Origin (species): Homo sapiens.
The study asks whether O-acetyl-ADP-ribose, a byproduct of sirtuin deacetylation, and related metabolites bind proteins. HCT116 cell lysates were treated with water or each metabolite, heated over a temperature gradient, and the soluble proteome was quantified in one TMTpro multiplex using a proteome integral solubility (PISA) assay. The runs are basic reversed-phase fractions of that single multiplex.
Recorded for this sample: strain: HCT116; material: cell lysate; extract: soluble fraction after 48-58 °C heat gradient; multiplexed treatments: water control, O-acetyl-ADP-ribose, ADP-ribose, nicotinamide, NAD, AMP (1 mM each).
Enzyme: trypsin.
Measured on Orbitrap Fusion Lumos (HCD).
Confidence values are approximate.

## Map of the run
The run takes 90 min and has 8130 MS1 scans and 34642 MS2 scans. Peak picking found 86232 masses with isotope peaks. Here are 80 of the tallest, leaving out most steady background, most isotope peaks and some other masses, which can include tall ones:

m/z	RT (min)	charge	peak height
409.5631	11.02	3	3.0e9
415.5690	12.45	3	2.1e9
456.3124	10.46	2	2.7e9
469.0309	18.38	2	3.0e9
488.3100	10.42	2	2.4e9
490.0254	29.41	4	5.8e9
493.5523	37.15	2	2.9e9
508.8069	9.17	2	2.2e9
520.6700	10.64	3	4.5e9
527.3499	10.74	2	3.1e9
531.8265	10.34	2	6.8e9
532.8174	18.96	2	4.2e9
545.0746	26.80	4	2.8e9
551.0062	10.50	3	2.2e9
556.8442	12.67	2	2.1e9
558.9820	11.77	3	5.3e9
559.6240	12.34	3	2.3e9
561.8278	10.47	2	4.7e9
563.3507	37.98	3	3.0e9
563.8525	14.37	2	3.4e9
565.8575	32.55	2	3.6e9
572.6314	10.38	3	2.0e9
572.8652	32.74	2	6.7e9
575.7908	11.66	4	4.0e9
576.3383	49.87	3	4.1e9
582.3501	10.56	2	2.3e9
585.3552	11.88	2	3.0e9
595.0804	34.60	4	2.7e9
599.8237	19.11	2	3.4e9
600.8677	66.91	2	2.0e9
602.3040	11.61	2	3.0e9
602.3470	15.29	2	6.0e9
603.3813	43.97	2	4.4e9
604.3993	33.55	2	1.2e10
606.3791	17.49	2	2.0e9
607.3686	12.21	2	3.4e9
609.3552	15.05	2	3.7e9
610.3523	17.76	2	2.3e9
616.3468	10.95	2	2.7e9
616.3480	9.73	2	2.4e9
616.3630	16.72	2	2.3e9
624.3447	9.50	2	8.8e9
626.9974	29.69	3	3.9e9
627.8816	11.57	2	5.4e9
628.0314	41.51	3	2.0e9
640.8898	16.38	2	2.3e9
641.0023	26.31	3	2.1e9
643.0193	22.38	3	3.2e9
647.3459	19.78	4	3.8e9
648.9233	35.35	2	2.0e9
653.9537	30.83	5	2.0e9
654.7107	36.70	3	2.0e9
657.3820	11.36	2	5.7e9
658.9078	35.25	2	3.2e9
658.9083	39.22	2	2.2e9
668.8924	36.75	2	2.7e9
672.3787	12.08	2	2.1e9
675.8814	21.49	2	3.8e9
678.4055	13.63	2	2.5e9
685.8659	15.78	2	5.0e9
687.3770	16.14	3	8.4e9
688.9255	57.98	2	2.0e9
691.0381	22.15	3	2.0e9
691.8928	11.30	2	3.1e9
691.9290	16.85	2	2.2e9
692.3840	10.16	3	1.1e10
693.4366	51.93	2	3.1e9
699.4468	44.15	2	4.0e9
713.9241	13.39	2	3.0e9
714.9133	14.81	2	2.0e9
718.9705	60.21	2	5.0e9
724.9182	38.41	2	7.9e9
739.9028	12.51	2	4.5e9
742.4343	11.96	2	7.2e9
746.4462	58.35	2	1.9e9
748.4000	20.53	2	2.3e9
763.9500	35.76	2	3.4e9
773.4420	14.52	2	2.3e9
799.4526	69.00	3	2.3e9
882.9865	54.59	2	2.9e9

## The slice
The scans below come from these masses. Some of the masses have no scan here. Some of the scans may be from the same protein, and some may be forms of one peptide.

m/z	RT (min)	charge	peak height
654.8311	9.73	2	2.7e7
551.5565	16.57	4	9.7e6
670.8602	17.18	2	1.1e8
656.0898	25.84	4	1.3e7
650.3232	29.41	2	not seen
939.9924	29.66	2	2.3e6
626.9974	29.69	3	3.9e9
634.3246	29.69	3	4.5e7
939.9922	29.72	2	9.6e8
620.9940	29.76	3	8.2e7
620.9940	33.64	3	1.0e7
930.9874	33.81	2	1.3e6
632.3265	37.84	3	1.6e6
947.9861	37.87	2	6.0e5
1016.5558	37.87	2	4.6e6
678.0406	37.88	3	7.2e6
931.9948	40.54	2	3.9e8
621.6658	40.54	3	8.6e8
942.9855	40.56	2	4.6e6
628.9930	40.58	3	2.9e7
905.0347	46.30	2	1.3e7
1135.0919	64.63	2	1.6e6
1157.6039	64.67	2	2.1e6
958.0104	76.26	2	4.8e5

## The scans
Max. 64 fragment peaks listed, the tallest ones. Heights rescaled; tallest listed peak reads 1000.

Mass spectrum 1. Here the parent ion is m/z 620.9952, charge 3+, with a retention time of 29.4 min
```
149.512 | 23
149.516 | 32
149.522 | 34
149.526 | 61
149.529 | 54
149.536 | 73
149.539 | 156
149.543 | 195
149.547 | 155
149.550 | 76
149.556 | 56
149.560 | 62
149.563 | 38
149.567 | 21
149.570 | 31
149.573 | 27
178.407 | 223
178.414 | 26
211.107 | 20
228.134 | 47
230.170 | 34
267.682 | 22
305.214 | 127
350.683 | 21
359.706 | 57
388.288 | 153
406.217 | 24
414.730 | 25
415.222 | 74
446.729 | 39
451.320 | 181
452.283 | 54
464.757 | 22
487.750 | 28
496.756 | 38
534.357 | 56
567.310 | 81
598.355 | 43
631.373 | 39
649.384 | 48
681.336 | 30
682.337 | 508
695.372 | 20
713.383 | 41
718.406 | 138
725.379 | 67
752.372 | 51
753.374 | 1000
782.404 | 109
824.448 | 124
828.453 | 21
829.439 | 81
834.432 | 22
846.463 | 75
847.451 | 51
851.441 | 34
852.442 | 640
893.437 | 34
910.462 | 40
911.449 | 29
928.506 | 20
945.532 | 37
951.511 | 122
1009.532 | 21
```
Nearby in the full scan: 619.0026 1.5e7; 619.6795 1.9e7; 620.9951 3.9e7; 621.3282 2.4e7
Top candidate: (tmtpro)-FDDAVVQS(-h2o)DM(ox)K(tmtpro)
Confidence: more likely than not
Alternatives: (tmtpro)-FDDAVVQSD(-h2o)M(ox)K(tmtpro) (less likely)
The doubt is over which residue is modified.
Protein: Heat shock cognate 71 kDa protein (HSPA8, P11142)
Annotation, assuming the first:
451.320 y1 +K(tmtpro)
598.355 y2 +M(ox)
713.383 y3 +D
782.404 y4 +S(-h2o)
910.462 y5 +Q
1009.532 y6 +V
452.283 b1 +(tmtpro)-F
567.310 b2 +D
682.337 b3 +D
753.374 b4 +A
852.442 b5 +V
951.511 b6 +V
534.357 y2-CH4SO
649.384 y3-CH4SO
695.372 y3-H2O
718.406 y4-CH4SO
846.463 y5-CH4SO
893.437 y5-NH3
446.729 y5-H2O^2+
945.532 y6-CH4SO
496.756 y6-NH3^2+
834.432 b5-H2O
725.379 a4
824.448 a5
228.134 internal VQ
305.214 whole tag

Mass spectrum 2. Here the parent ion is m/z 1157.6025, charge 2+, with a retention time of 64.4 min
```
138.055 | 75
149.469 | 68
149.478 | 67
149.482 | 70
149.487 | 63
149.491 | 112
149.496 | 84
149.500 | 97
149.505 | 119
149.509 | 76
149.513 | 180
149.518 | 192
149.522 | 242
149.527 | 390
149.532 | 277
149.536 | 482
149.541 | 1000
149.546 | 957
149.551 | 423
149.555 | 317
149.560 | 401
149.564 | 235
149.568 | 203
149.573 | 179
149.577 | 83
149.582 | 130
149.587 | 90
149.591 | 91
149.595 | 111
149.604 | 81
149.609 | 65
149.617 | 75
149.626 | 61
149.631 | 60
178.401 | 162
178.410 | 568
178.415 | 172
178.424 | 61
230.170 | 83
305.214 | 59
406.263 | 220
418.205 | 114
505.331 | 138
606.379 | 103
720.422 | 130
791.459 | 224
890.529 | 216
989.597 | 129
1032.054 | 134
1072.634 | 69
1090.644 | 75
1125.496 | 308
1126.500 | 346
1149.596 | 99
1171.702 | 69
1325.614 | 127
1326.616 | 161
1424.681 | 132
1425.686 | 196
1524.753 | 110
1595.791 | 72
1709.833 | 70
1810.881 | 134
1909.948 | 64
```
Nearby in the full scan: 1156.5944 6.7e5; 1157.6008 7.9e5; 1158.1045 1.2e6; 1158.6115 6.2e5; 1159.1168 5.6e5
Top candidate: (tmtpro)-TVTNAVVTVPAYFNDS(fo)QR
Confidence: highly likely
Protein: Heat shock cognate 71 kDa protein (HSPA8, P11142)
Annotation:
418.205 y3 +S(fo)QR
1125.496 y9
1325.614 y11 +TV
1424.681 y12 +V
406.263 b1 +(tmtpro)-T
505.331 b2 +V
606.379 b3 +T
720.422 b4 +N
791.459 b5 +A
890.529 b6 +V
989.597 b7 +V
1090.644 b8 +T
1072.634 b8-H2O
1171.702 b9-H2O
305.214 whole tag
1126.500 y9 isotope
1326.616 y11 isotope
1425.686 y12 isotope

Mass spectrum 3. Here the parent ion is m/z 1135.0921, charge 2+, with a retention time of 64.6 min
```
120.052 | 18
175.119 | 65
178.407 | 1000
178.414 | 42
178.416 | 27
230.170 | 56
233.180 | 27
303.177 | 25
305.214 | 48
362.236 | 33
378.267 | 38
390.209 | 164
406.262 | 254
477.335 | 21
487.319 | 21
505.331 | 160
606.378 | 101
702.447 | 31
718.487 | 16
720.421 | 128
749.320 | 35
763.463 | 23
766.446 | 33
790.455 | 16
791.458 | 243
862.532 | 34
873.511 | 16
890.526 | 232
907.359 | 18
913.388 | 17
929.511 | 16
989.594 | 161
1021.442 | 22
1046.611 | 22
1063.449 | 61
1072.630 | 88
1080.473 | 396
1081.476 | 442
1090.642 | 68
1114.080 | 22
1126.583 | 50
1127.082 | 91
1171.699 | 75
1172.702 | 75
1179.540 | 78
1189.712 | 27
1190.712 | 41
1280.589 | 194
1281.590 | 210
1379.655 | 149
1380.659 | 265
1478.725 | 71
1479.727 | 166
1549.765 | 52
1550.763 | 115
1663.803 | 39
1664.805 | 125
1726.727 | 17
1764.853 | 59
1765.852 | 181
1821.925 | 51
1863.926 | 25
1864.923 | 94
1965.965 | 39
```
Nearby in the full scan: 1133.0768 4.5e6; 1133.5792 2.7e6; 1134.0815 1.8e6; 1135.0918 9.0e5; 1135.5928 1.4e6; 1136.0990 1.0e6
Relative to scan 2, this peptide measures about 45.02 Da lighter. Shared peaks include scan 2's b1, b2, b3, b4, b5, b6, b7 and b8. Moved by the same mass: that scan's y9 to 1080.473, y11 to 1280.589, y12 to 1379.655.
Top candidate: (tmtpro)-TVTNAVVTVPAYFN(-nh3)DSQR
Confidence: more likely than not
Protein: Heat shock cognate 71 kDa protein (HSPA8, P11142), if the peptide is right
Annotation:
175.119 y1 +R
303.177 y2 +Q
390.209 y3 +S
749.320 y6 +FN(-nh3)D
1080.473 y9 +PAY
1179.540 y10 +V
1280.589 y11 +T
1379.655 y12 +V
1478.725 y13 +V
1549.765 y14 +A
1663.803 y15 +N
1764.853 y16 +T
1863.926 y17 +V
406.262 b1 +(tmtpro)-T
505.331 b2 +V
606.378 b3 +T
720.421 b4 +N
791.458 b5 +A
890.526 b6 +V
989.594 b7 +V
1090.642 b8 +T
1189.712 b9 +V
1063.449 y9-NH3
487.319 b2-H2O
1072.630 b8-H2O
1171.699 b9-H2O
378.267 a1
477.335 a2
763.463 a5
862.532 a6
1126.583 precursor-NH3^2+
305.214 whole tag
1081.476 y9 isotope
1127.082 precursor-NH3^2+ isotope
1172.702 b9-H2O isotope
1281.590 y11 isotope

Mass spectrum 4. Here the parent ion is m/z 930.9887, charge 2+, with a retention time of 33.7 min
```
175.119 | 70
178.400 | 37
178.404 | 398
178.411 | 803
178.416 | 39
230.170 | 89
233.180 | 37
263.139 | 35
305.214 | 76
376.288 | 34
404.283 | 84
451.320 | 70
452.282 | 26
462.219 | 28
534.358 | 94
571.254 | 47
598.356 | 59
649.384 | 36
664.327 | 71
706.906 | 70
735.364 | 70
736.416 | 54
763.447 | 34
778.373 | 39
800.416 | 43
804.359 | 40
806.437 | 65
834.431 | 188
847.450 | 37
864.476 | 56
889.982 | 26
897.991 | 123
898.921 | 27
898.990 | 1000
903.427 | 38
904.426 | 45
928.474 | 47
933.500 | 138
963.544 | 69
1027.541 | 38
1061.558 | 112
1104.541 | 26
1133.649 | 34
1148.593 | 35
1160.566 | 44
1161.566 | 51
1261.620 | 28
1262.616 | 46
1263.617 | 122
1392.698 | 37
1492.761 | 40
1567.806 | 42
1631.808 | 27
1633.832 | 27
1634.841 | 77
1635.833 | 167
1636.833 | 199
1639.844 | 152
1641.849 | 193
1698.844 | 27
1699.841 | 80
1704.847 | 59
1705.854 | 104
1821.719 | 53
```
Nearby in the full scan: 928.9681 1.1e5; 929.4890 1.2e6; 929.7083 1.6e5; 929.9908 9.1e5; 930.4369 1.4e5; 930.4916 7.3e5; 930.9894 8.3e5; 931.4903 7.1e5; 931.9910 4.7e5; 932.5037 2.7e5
Top candidate: (tmtpro)-FD(-h2o)DAVVQSDM(ox)K(tmtpro)
Confidence: about even
Alternatives: (tmtpro)-FDD(-h2o)AVVQSDM(ox)K(tmtpro) (about even)
The doubt is over which residue is modified.
Protein: Heat shock cognate 71 kDa protein (HSPA8, P11142)
Annotation, assuming the first:
451.320 y1 +K(tmtpro)
598.356 y2 +M(ox)
800.416 y4 +SD
928.474 y5 +Q
1027.541 y6 +V
452.282 b1 +(tmtpro)-F
664.327 b3 +D(-h2o)D
735.364 b4 +A
834.431 b5 +V
933.500 b6 +V
1061.558 b7 +Q
1148.593 b8 +S
1263.617 b9 +D
534.358 y2-CH4SO
649.384 y3-CH4SO
736.416 y4-CH4SO
864.476 y5-CH4SO
963.544 y6-CH4SO
1133.649 y8-CH4SO
806.437 a5
898.990 precursor-CH4SO^2+
305.214 whole tag

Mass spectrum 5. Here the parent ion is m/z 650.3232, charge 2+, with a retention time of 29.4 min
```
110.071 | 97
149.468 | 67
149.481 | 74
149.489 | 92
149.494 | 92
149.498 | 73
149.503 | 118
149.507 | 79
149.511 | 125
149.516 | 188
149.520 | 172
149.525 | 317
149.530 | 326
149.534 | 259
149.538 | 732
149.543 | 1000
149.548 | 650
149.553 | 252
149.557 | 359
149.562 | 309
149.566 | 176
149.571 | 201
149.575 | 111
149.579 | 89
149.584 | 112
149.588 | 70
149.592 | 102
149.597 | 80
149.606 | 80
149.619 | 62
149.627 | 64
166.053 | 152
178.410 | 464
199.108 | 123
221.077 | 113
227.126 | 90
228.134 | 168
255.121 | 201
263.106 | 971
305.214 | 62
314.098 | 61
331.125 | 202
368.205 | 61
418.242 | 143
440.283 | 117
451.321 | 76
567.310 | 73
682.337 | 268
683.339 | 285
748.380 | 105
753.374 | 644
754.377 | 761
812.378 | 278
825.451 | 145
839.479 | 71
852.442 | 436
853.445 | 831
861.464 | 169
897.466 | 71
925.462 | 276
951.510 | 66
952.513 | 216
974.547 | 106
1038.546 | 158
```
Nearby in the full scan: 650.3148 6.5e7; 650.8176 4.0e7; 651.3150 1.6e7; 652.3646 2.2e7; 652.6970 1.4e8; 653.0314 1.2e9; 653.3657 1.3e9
Top candidate: (tmtpro)-FDDAVVQSD
Confidence: more likely than not
Protein: Heat shock cognate 71 kDa protein (HSPA8, P11142), if the peptide is right
Annotation:
221.077 y2 +SD
567.310 b2 +(tmtpro)-FD
682.337 b3 +D
753.374 b4 +A
852.442 b5 +V
951.510 b6 +V
331.125 y3-H2O
305.214 whole tag

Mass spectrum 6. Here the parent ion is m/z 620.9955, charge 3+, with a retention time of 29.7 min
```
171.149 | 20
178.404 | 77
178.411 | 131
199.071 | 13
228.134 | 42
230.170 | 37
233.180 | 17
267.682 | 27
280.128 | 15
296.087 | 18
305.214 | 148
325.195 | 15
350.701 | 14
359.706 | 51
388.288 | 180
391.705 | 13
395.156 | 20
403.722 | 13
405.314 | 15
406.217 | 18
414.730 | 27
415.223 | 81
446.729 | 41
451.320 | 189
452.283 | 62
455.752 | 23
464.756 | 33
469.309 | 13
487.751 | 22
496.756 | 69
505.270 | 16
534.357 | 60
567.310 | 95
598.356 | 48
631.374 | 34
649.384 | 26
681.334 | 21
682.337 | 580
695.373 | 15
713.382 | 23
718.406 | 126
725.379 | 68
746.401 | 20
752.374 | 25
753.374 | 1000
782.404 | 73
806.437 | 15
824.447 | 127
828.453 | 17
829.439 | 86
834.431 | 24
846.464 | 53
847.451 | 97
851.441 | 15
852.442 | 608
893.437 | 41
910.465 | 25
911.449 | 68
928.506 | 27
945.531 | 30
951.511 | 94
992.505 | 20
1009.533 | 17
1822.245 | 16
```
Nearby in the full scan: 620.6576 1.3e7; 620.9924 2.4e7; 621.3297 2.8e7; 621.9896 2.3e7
Top candidate: (tmtpro)-FDDAVVQS(-h2o)DM(ox)K(tmtpro)
Confidence: more likely than not
Alternatives: (tmtpro)-FDDAVVQSD(-h2o)M(ox)K(tmtpro) (less likely)
The doubt is over which residue is modified.
Protein: Heat shock cognate 71 kDa protein (HSPA8, P11142)
Annotation, assuming the first:
451.320 y1 +K(tmtpro)
598.356 y2 +M(ox)
713.382 y3 +D
782.404 y4 +S(-h2o)
391.705 y4^2+
910.465 y5 +Q
1009.533 y6 +V
505.270 y6^2+
452.283 b1 +(tmtpro)-F
567.310 b2 +D
682.337 b3 +D
753.374 b4 +A
852.442 b5 +V
951.511 b6 +V
534.357 y2-CH4SO
649.384 y3-CH4SO
695.373 y3-H2O
718.406 y4-CH4SO
359.706 y4-CH4SO^2+
846.464 y5-CH4SO
893.437 y5-NH3
446.729 y5-H2O^2+
945.531 y6-CH4SO
992.505 y6-NH3
496.756 y6-NH3^2+
834.431 b5-H2O
725.379 a4
824.447 a5
228.134 internal VQ
305.214 whole tag

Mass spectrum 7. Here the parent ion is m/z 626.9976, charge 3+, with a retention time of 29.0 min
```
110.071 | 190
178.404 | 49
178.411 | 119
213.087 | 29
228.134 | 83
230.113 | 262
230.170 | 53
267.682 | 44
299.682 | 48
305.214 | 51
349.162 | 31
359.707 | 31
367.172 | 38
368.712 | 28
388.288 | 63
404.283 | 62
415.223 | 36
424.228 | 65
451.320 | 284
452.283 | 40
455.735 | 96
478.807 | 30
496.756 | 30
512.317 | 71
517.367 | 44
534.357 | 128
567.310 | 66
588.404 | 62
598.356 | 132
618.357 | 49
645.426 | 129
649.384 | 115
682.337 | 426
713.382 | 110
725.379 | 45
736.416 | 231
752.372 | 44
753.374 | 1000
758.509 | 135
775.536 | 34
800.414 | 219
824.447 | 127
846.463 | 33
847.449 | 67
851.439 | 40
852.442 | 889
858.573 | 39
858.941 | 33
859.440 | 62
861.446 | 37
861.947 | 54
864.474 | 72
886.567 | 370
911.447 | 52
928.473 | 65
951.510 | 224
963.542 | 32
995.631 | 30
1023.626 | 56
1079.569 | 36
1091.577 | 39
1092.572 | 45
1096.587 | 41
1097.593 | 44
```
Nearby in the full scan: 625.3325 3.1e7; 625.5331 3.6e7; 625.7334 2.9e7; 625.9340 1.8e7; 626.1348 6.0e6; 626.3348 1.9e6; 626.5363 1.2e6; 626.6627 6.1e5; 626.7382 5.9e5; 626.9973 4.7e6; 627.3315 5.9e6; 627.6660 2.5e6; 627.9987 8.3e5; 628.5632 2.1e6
Top candidate: (tmtpro)-FDDAVVQSDM(ox)K(tmtpro)
Confidence: almost certain
Protein: Heat shock cognate 71 kDa protein (HSPA8, P11142)
Annotation:
451.320 y1 +K(tmtpro)
598.356 y2 +M(ox)
299.682 y2^2+
713.382 y3 +D
800.414 y4 +S
928.473 y5 +Q
452.283 b1 +(tmtpro)-F
567.310 b2 +D
682.337 b3 +D
753.374 b4 +A
852.442 b5 +V
951.510 b6 +V
1079.569 b7 +Q
534.357 y2-CH4SO
267.682 y2-CH4SO^2+
649.384 y3-CH4SO
736.416 y4-CH4SO
864.474 y5-CH4SO
911.447 y5-NH3
455.735 y5-H2O^2+
963.542 y6-CH4SO
725.379 a4
824.447 a5
228.134 internal VQ
305.214 whole tag

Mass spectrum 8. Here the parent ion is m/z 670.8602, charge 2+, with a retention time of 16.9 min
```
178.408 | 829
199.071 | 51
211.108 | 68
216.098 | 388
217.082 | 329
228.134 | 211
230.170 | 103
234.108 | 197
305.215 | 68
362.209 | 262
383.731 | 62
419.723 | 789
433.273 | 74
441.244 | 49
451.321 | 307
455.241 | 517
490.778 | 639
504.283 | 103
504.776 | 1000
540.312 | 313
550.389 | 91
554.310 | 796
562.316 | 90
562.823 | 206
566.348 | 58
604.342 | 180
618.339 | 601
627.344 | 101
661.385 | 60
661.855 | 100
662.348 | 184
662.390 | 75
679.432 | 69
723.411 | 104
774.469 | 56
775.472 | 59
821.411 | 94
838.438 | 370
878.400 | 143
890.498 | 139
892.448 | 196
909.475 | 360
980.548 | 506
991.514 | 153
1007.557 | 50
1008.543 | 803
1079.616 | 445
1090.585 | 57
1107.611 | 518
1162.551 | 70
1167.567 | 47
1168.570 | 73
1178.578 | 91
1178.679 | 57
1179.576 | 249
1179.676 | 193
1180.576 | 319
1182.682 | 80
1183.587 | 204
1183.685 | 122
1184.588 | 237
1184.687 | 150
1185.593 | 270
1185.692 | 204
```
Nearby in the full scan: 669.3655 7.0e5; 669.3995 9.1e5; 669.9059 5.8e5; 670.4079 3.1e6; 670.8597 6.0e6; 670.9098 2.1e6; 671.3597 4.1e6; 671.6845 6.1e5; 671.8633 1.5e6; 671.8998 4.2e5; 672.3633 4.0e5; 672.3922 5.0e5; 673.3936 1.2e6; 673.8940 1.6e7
Top candidate: (tmtpro)-RFDDAVVQS
Confidence: almost certain
Protein: Heat shock cognate 71 kDa protein (HSPA8, P11142)
Annotation:
234.108 y2 +QS
723.411 b3 +(tmtpro)-RFD
838.438 b4 +D
419.723 b4^2+
909.475 b5 +A
455.241 b5^2+
1008.543 b6 +V
504.776 b6^2+
1107.611 b7 +V
554.310 b7^2+
618.339 b8^2+ +Q
216.098 y2-H2O
217.082 y2-NH3
821.411 b4-NH3
892.448 b5-NH3
991.514 b6-NH3
1090.585 b7-NH3
980.548 a6
1079.616 a7
661.855 precursor-H2O^2+
662.348 precursor-NH3^2+
228.134 internal VQ
305.215 whole tag

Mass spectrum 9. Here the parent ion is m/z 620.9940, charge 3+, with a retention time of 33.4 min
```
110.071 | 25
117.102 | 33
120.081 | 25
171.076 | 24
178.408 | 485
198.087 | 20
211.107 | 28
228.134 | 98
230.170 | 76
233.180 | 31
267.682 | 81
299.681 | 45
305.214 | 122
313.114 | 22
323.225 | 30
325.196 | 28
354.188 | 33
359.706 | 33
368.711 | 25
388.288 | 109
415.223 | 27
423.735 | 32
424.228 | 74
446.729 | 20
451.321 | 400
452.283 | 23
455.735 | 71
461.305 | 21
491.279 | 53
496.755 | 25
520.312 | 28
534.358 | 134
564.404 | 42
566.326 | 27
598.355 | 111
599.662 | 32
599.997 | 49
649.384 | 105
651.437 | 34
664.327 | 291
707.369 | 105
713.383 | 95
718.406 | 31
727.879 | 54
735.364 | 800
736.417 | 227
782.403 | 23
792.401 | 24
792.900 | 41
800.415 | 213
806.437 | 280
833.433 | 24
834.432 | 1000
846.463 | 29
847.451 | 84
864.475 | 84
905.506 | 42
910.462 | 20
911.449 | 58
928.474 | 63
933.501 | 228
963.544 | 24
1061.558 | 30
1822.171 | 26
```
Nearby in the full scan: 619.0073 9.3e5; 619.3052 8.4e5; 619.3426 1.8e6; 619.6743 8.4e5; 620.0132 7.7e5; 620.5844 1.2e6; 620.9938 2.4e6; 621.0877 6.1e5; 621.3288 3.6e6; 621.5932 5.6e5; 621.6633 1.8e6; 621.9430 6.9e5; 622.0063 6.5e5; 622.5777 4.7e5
Top candidate: (tmtpro)-FD(-h2o)DAVVQSDM(ox)K(tmtpro)
Confidence: about even
Alternatives: (tmtpro)-FDD(-h2o)AVVQSDM(ox)K(tmtpro) (about even)
The doubt is over which residue is modified.
Protein: Heat shock cognate 71 kDa protein (HSPA8, P11142)
Annotation, assuming the first:
451.321 y1 +K(tmtpro)
598.355 y2 +M(ox)
299.681 y2^2+
713.383 y3 +D
800.415 y4 +S
928.474 y5 +Q
452.283 b1 +(tmtpro)-F
664.327 b3 +D(-h2o)D
735.364 b4 +A
834.432 b5 +V
933.501 b6 +V
1061.558 b7 +Q
534.358 y2-CH4SO
267.682 y2-CH4SO^2+
649.384 y3-CH4SO
736.417 y4-CH4SO
782.403 y4-H2O
864.475 y5-CH4SO
910.462 y5-H2O
911.449 y5-NH3
455.735 y5-H2O^2+
963.544 y6-CH4SO
707.369 a4
806.437 a5
905.506 a6
599.662 precursor-CH4SO^3+
228.134 internal VQ
120.081 immonium F
305.214 whole tag
599.997 precursor-CH4SO^3+ isotope

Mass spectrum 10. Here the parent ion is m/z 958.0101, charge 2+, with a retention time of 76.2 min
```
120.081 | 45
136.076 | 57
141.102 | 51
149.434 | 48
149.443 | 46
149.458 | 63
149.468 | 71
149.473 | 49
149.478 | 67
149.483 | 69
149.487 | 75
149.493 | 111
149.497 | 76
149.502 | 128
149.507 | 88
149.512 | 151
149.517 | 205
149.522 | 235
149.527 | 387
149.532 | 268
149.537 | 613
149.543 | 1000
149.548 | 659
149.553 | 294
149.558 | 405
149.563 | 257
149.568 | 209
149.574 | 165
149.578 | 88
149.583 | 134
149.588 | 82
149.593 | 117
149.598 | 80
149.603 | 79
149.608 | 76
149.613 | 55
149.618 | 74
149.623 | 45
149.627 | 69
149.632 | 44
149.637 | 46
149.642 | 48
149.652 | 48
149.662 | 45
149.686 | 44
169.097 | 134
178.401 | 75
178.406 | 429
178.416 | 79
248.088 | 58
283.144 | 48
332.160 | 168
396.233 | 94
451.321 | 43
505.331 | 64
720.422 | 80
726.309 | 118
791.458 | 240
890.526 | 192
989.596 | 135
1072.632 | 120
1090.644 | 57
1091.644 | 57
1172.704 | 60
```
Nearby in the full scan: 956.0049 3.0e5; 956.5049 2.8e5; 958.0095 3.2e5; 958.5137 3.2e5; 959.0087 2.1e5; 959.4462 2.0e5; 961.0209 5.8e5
Compared with scan 2, the neutral mass is about 399.18 Da lighter. Shared peaks include scan 2's b2, b4, b5, b6, b7 and b8. Shifted by that mass: scan 2's y9 to 726.309 (y6 here).
Top candidate: (tmtpro)-TVTNAVVTVPAYFND
Confidence: highly likely
Protein: Heat shock cognate 71 kDa protein (HSPA8, P11142)
Annotation:
248.088 y2 +ND
726.309 y6
505.331 b2 +(tmtpro)-TV
720.422 b4 +TN
791.458 b5 +A
890.526 b6 +V
989.596 b7 +V
1090.644 b8 +T
1072.632 b8-H2O
120.081 immonium F
136.076 immonium Y
1091.644 b8 isotope

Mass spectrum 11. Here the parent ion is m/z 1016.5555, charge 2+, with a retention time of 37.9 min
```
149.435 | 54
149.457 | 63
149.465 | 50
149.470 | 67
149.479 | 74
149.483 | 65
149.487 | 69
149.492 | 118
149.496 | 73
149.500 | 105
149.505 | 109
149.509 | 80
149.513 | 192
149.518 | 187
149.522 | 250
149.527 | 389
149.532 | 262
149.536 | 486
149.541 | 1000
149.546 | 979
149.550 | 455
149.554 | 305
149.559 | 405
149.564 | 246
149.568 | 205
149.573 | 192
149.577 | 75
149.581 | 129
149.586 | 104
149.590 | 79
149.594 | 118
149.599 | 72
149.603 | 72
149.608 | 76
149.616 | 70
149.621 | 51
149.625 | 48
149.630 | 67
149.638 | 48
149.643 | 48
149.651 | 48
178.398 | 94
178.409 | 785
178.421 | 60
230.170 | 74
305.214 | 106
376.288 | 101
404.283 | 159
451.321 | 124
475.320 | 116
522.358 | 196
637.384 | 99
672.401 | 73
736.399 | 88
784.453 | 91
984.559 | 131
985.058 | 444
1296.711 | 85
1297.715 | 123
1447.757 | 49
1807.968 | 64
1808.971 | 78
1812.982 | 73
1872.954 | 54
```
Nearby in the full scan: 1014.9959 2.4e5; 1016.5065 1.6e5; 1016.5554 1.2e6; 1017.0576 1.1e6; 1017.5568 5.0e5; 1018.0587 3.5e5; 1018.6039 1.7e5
Top candidate: (tmtpro)-VAM(ox)NPTNTVFDAK(tmtpro)
Confidence: highly likely
Protein: Heat shock cognate 71 kDa protein (HSPA8, P11142)
Annotation:
451.321 y1 +K(tmtpro)
522.358 y2 +A
637.384 y3 +D
784.453 y4 +F
1296.711 y9
404.283 b1 +(tmtpro)-V
475.320 b2 +A
736.399 b4 +M(ox)N
672.401 b4-CH4SO
376.288 a1
984.559 precursor-CH4SO^2+
305.214 whole tag
1297.715 y9 isotope

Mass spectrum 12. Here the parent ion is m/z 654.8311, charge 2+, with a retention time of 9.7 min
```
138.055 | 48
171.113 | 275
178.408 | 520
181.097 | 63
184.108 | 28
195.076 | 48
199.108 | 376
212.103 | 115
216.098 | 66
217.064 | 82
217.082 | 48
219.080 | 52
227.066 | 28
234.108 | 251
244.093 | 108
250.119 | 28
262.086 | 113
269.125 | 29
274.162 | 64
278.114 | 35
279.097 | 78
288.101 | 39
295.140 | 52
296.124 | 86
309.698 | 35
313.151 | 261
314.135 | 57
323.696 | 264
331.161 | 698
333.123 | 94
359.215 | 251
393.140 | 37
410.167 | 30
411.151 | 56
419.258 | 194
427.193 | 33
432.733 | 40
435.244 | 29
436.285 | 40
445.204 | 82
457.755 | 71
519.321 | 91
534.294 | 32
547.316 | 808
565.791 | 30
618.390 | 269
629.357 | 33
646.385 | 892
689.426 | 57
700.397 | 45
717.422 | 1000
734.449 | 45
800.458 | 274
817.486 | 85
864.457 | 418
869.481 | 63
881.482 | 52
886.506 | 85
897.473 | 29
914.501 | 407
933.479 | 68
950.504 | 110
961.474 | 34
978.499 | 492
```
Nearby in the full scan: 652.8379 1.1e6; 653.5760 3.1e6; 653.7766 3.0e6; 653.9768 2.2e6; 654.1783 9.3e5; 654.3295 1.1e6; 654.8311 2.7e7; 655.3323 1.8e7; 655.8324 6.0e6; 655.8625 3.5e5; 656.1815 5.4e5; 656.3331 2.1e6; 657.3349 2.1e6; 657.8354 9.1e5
Top candidate: (tmtpro)-NQVAM(ox)NPTN
Confidence: almost certain
Protein: Heat shock cognate 71 kDa protein (HSPA8, P11142) (or a close relative)
Annotation:
234.108 y2 +TN
331.161 y3 +P
445.204 y4 +N
419.258 b1 +(tmtpro)-N
547.316 b2 +Q
646.385 b3 +V
717.422 b4 +A
864.457 b5 +M(ox)
978.499 b6 +N
216.098 y2-H2O
217.082 y2-NH3
313.151 y3-H2O
314.135 y3-NH3
427.193 y4-H2O
629.357 b3-NH3
700.397 b4-NH3
800.458 b5-CH4SO
914.501 b6-CH4SO
961.474 b6-NH3
519.321 a2
618.390 a3
689.426 a4
950.504 a6
171.113 internal VA
181.097 internal PT-H2O
184.108 internal NP-CO
199.108 internal PT
212.103 internal NP
219.080 internal AM(ox)
262.086 internal M(ox)N
333.123 internal AM(ox)N

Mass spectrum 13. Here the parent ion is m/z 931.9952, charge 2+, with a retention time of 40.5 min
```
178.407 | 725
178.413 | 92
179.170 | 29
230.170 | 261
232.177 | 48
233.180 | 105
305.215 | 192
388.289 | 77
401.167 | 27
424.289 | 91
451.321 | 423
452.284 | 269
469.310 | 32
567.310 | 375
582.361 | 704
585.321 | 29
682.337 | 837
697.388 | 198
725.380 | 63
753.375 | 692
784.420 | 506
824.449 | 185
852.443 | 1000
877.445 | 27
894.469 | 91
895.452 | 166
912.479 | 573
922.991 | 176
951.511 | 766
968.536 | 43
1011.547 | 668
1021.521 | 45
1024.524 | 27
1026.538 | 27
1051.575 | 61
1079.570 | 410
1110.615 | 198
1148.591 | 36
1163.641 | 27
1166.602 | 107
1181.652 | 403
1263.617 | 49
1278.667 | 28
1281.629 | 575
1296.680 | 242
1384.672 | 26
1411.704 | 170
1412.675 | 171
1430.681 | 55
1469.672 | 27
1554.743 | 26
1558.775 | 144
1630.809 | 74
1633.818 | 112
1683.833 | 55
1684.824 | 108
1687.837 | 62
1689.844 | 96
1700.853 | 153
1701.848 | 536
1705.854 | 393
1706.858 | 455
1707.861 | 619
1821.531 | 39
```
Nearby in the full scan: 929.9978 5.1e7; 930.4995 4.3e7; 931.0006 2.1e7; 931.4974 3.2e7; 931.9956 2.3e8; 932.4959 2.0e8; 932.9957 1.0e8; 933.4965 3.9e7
Against scan 7, the neutral mass is about 16.00 Da lighter. Recurring here: that scan's b1, b2, b3, b4, b5, b6, b7 and y1. Moved by the same mass: scan 7's y2 to 582.361, y3 to 697.388, y4 to 784.420, y5 to 912.479.
Top candidate: (tmtpro)-FDDAVVQSDMK(tmtpro)
Confidence: almost certain
Protein: Heat shock cognate 71 kDa protein (HSPA8, P11142)
Annotation:
451.321 y1 +K(tmtpro)
582.361 y2 +M
697.388 y3 +D
784.420 y4 +S
912.479 y5 +Q
1011.547 y6 +V
1110.615 y7 +V
1181.652 y8 +A
1296.680 y9 +D
1411.704 y10 +D
452.284 b1 +(tmtpro)-F
567.310 b2 +D
682.337 b3 +D
753.375 b4 +A
852.443 b5 +V
951.511 b6 +V
1079.570 b7 +Q
1166.602 b8 +S
1281.629 b9 +D
1412.675 b10 +M
894.469 y5-H2O
895.452 y5-NH3
1163.641 y8-H2O
1278.667 y9-H2O
1148.591 b8-H2O
1263.617 b9-H2O
424.289 a1
725.380 a4
824.449 a5
1051.575 a7
1384.672 a10
922.991 precursor-H2O^2+
401.167 internal DDAV
305.215 whole tag

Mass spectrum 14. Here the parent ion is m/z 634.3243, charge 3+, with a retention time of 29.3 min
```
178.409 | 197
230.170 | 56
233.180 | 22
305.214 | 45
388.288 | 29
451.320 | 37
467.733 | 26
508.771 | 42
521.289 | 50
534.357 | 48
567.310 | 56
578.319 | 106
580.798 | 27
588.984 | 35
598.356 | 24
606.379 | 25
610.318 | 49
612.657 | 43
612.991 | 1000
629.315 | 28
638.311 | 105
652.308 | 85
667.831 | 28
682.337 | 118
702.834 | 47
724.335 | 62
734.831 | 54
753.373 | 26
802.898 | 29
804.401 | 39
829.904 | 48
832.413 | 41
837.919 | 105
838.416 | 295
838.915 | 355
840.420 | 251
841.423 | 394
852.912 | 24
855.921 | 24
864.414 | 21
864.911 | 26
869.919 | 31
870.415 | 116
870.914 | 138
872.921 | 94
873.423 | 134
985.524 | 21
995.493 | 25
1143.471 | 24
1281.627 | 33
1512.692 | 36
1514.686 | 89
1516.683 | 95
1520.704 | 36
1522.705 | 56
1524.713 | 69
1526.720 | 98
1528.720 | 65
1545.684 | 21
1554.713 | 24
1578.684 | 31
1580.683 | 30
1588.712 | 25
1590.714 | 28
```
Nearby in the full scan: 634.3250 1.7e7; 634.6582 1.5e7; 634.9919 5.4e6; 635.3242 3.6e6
Top candidate: unknown

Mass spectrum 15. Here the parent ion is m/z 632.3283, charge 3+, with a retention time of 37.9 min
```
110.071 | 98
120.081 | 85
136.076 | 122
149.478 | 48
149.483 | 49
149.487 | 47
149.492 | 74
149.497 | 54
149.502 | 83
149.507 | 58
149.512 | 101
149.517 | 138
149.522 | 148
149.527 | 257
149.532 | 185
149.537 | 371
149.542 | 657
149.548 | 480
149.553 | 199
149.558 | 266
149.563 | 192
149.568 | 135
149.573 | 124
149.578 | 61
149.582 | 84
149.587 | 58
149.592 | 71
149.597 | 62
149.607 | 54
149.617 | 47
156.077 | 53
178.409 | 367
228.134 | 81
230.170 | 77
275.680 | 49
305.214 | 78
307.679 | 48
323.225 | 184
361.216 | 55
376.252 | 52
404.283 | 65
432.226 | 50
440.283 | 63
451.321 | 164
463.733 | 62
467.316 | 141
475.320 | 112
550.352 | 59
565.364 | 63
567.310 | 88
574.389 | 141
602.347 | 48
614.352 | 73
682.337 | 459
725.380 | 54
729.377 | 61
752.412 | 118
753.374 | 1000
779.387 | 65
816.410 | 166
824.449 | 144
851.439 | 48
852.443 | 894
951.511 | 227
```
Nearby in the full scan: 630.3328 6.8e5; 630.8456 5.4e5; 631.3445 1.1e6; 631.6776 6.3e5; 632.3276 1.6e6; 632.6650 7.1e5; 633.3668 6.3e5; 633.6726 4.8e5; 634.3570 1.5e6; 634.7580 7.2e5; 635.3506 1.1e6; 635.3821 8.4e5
Compared with scan 13, this peptide measures about 31.99 Da heavier. The peaks in common include that scan's b2, b3, b4, b5, b6 and y1. Shifted by that mass: scan 13's y2 to 614.352, y3 to 729.377, y4 to 816.410.
Top candidate: (tmtpro)-FDDAVVQSDM(diox)K(tmtpro)
Confidence: highly likely
Protein: Heat shock cognate 71 kDa protein (HSPA8, P11142)
Annotation:
451.321 y1 +K(tmtpro)
614.352 y2 +M(diox)
307.679 y2^2+
729.377 y3 +D
816.410 y4 +S
567.310 b2 +(tmtpro)-FD
682.337 b3 +D
753.374 b4 +A
852.443 b5 +V
951.511 b6 +V
463.733 y5-H2O^2+
725.380 a4
824.449 a5
120.081 immonium F
305.214 whole tag

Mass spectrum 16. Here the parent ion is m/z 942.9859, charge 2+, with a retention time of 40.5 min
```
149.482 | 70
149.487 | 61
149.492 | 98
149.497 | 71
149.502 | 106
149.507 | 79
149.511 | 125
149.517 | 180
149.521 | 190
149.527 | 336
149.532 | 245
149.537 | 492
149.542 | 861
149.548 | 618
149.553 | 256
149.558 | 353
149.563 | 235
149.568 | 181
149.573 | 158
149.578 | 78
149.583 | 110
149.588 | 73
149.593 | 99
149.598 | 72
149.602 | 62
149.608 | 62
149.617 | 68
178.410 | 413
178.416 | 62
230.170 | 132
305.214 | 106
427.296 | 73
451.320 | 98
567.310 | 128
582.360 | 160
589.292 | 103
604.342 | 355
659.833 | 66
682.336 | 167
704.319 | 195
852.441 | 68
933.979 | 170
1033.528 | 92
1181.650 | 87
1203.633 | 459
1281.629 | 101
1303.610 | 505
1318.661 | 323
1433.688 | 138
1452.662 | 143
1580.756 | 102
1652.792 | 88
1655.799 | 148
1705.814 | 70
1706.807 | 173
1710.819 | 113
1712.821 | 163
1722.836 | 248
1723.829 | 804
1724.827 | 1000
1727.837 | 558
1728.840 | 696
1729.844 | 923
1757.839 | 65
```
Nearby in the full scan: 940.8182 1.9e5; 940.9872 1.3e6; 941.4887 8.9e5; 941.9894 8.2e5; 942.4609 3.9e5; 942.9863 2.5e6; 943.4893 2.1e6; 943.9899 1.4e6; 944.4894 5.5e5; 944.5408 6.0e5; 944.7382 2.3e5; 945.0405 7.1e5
Against scan 13, this peptide measures about 21.98 Da heavier. Recurring here: that scan's b2, b3, b5, y1 and y2. Moved by the same mass: scan 13's b9 to 1303.610, y6 to 1033.528, y8 to 1203.633, y9 to 1318.661, y10 to 1433.688.
Top candidate: (tmtpro)-FDDAVVQSDMK(tmtpro) with a sodium ion in place of a proton (+21.982 Da) (unlocalised)
Confidence: highly likely
Protein: Heat shock cognate 71 kDa protein (HSPA8, P11142)
Annotation:
451.320 y1 +K(tmtpro)
582.360 y2 +M
1033.528 y6
1203.633 y8 +AV
1318.661 y9 +D
659.833 y9^2+
1433.688 y10 +D
567.310 b2 +(tmtpro)-FD
682.336 b3 +D
852.441 b5 +AV
1303.610 b9
933.979 precursor-H2O^2+
305.214 whole tag

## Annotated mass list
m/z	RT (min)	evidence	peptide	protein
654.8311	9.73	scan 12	(tmtpro)-NQVAM(ox)NPTN	HSPA8 (or a close relative)
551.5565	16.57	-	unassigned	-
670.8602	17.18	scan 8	(tmtpro)-RFDDAVVQS	HSPA8
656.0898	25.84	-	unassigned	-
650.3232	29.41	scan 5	(tmtpro)-FDDAVVQSD (uncertain)	HSPA8, if the peptide is right
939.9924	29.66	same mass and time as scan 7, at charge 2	(tmtpro)-FDDAVVQSDM(ox)K(tmtpro)	HSPA8
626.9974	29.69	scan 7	(tmtpro)-FDDAVVQSDM(ox)K(tmtpro)	HSPA8
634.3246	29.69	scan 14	unassigned	-
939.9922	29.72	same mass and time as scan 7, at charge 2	(tmtpro)-FDDAVVQSDM(ox)K(tmtpro)	HSPA8
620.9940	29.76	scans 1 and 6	(tmtpro)-FDDAVVQS(-h2o)DM(ox)K(tmtpro) (site uncertain)	HSPA8
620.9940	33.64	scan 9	(tmtpro)-FD(-h2o)DAVVQSDM(ox)K(tmtpro) (site uncertain)	HSPA8
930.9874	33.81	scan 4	(tmtpro)-FD(-h2o)DAVVQSDM(ox)K(tmtpro) (site uncertain)	HSPA8
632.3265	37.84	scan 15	(tmtpro)-FDDAVVQSDM(diox)K(tmtpro)	HSPA8
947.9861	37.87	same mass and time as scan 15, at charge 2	(tmtpro)-FDDAVVQSDM(diox)K(tmtpro)	HSPA8
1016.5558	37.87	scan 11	(tmtpro)-VAM(ox)NPTNTVFDAK(tmtpro)	HSPA8
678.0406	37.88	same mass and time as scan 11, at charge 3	(tmtpro)-VAM(ox)NPTNTVFDAK(tmtpro)	HSPA8
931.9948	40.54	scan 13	(tmtpro)-FDDAVVQSDMK(tmtpro)	HSPA8
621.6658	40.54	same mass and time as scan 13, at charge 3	(tmtpro)-FDDAVVQSDMK(tmtpro)	HSPA8
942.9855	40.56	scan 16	(tmtpro)-FDDAVVQSDMK(tmtpro) with a sodium ion in place of a proton (+21.982 Da); the site is not settled	HSPA8
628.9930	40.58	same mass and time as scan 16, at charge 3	(tmtpro)-FDDAVVQSDMK(tmtpro) + a sodium ion in place of a proton (+21.982 Da) (site open)	HSPA8
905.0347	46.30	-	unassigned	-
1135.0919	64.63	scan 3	(tmtpro)-TVTNAVVTVPAYFN(-nh3)DSQR (uncertain)	HSPA8, if the peptide is right
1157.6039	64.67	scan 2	(tmtpro)-TVTNAVVTVPAYFNDS(fo)QR	HSPA8
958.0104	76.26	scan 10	(tmtpro)-TVTNAVVTVPAYFND	HSPA8

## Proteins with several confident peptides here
- Scans 1, 2, 4, 6, 7, 8, 9, 10, 11, 12, 13, 15 and 16: 6 peptides of Heat shock cognate 71 kDa protein (HSPA8, P11142). These scans cover residues 57-71, 77-88 and 138-155 of its 646 residues. 1 of the peptides could also come from a close relative. Scans 3 and 5 may belong here too.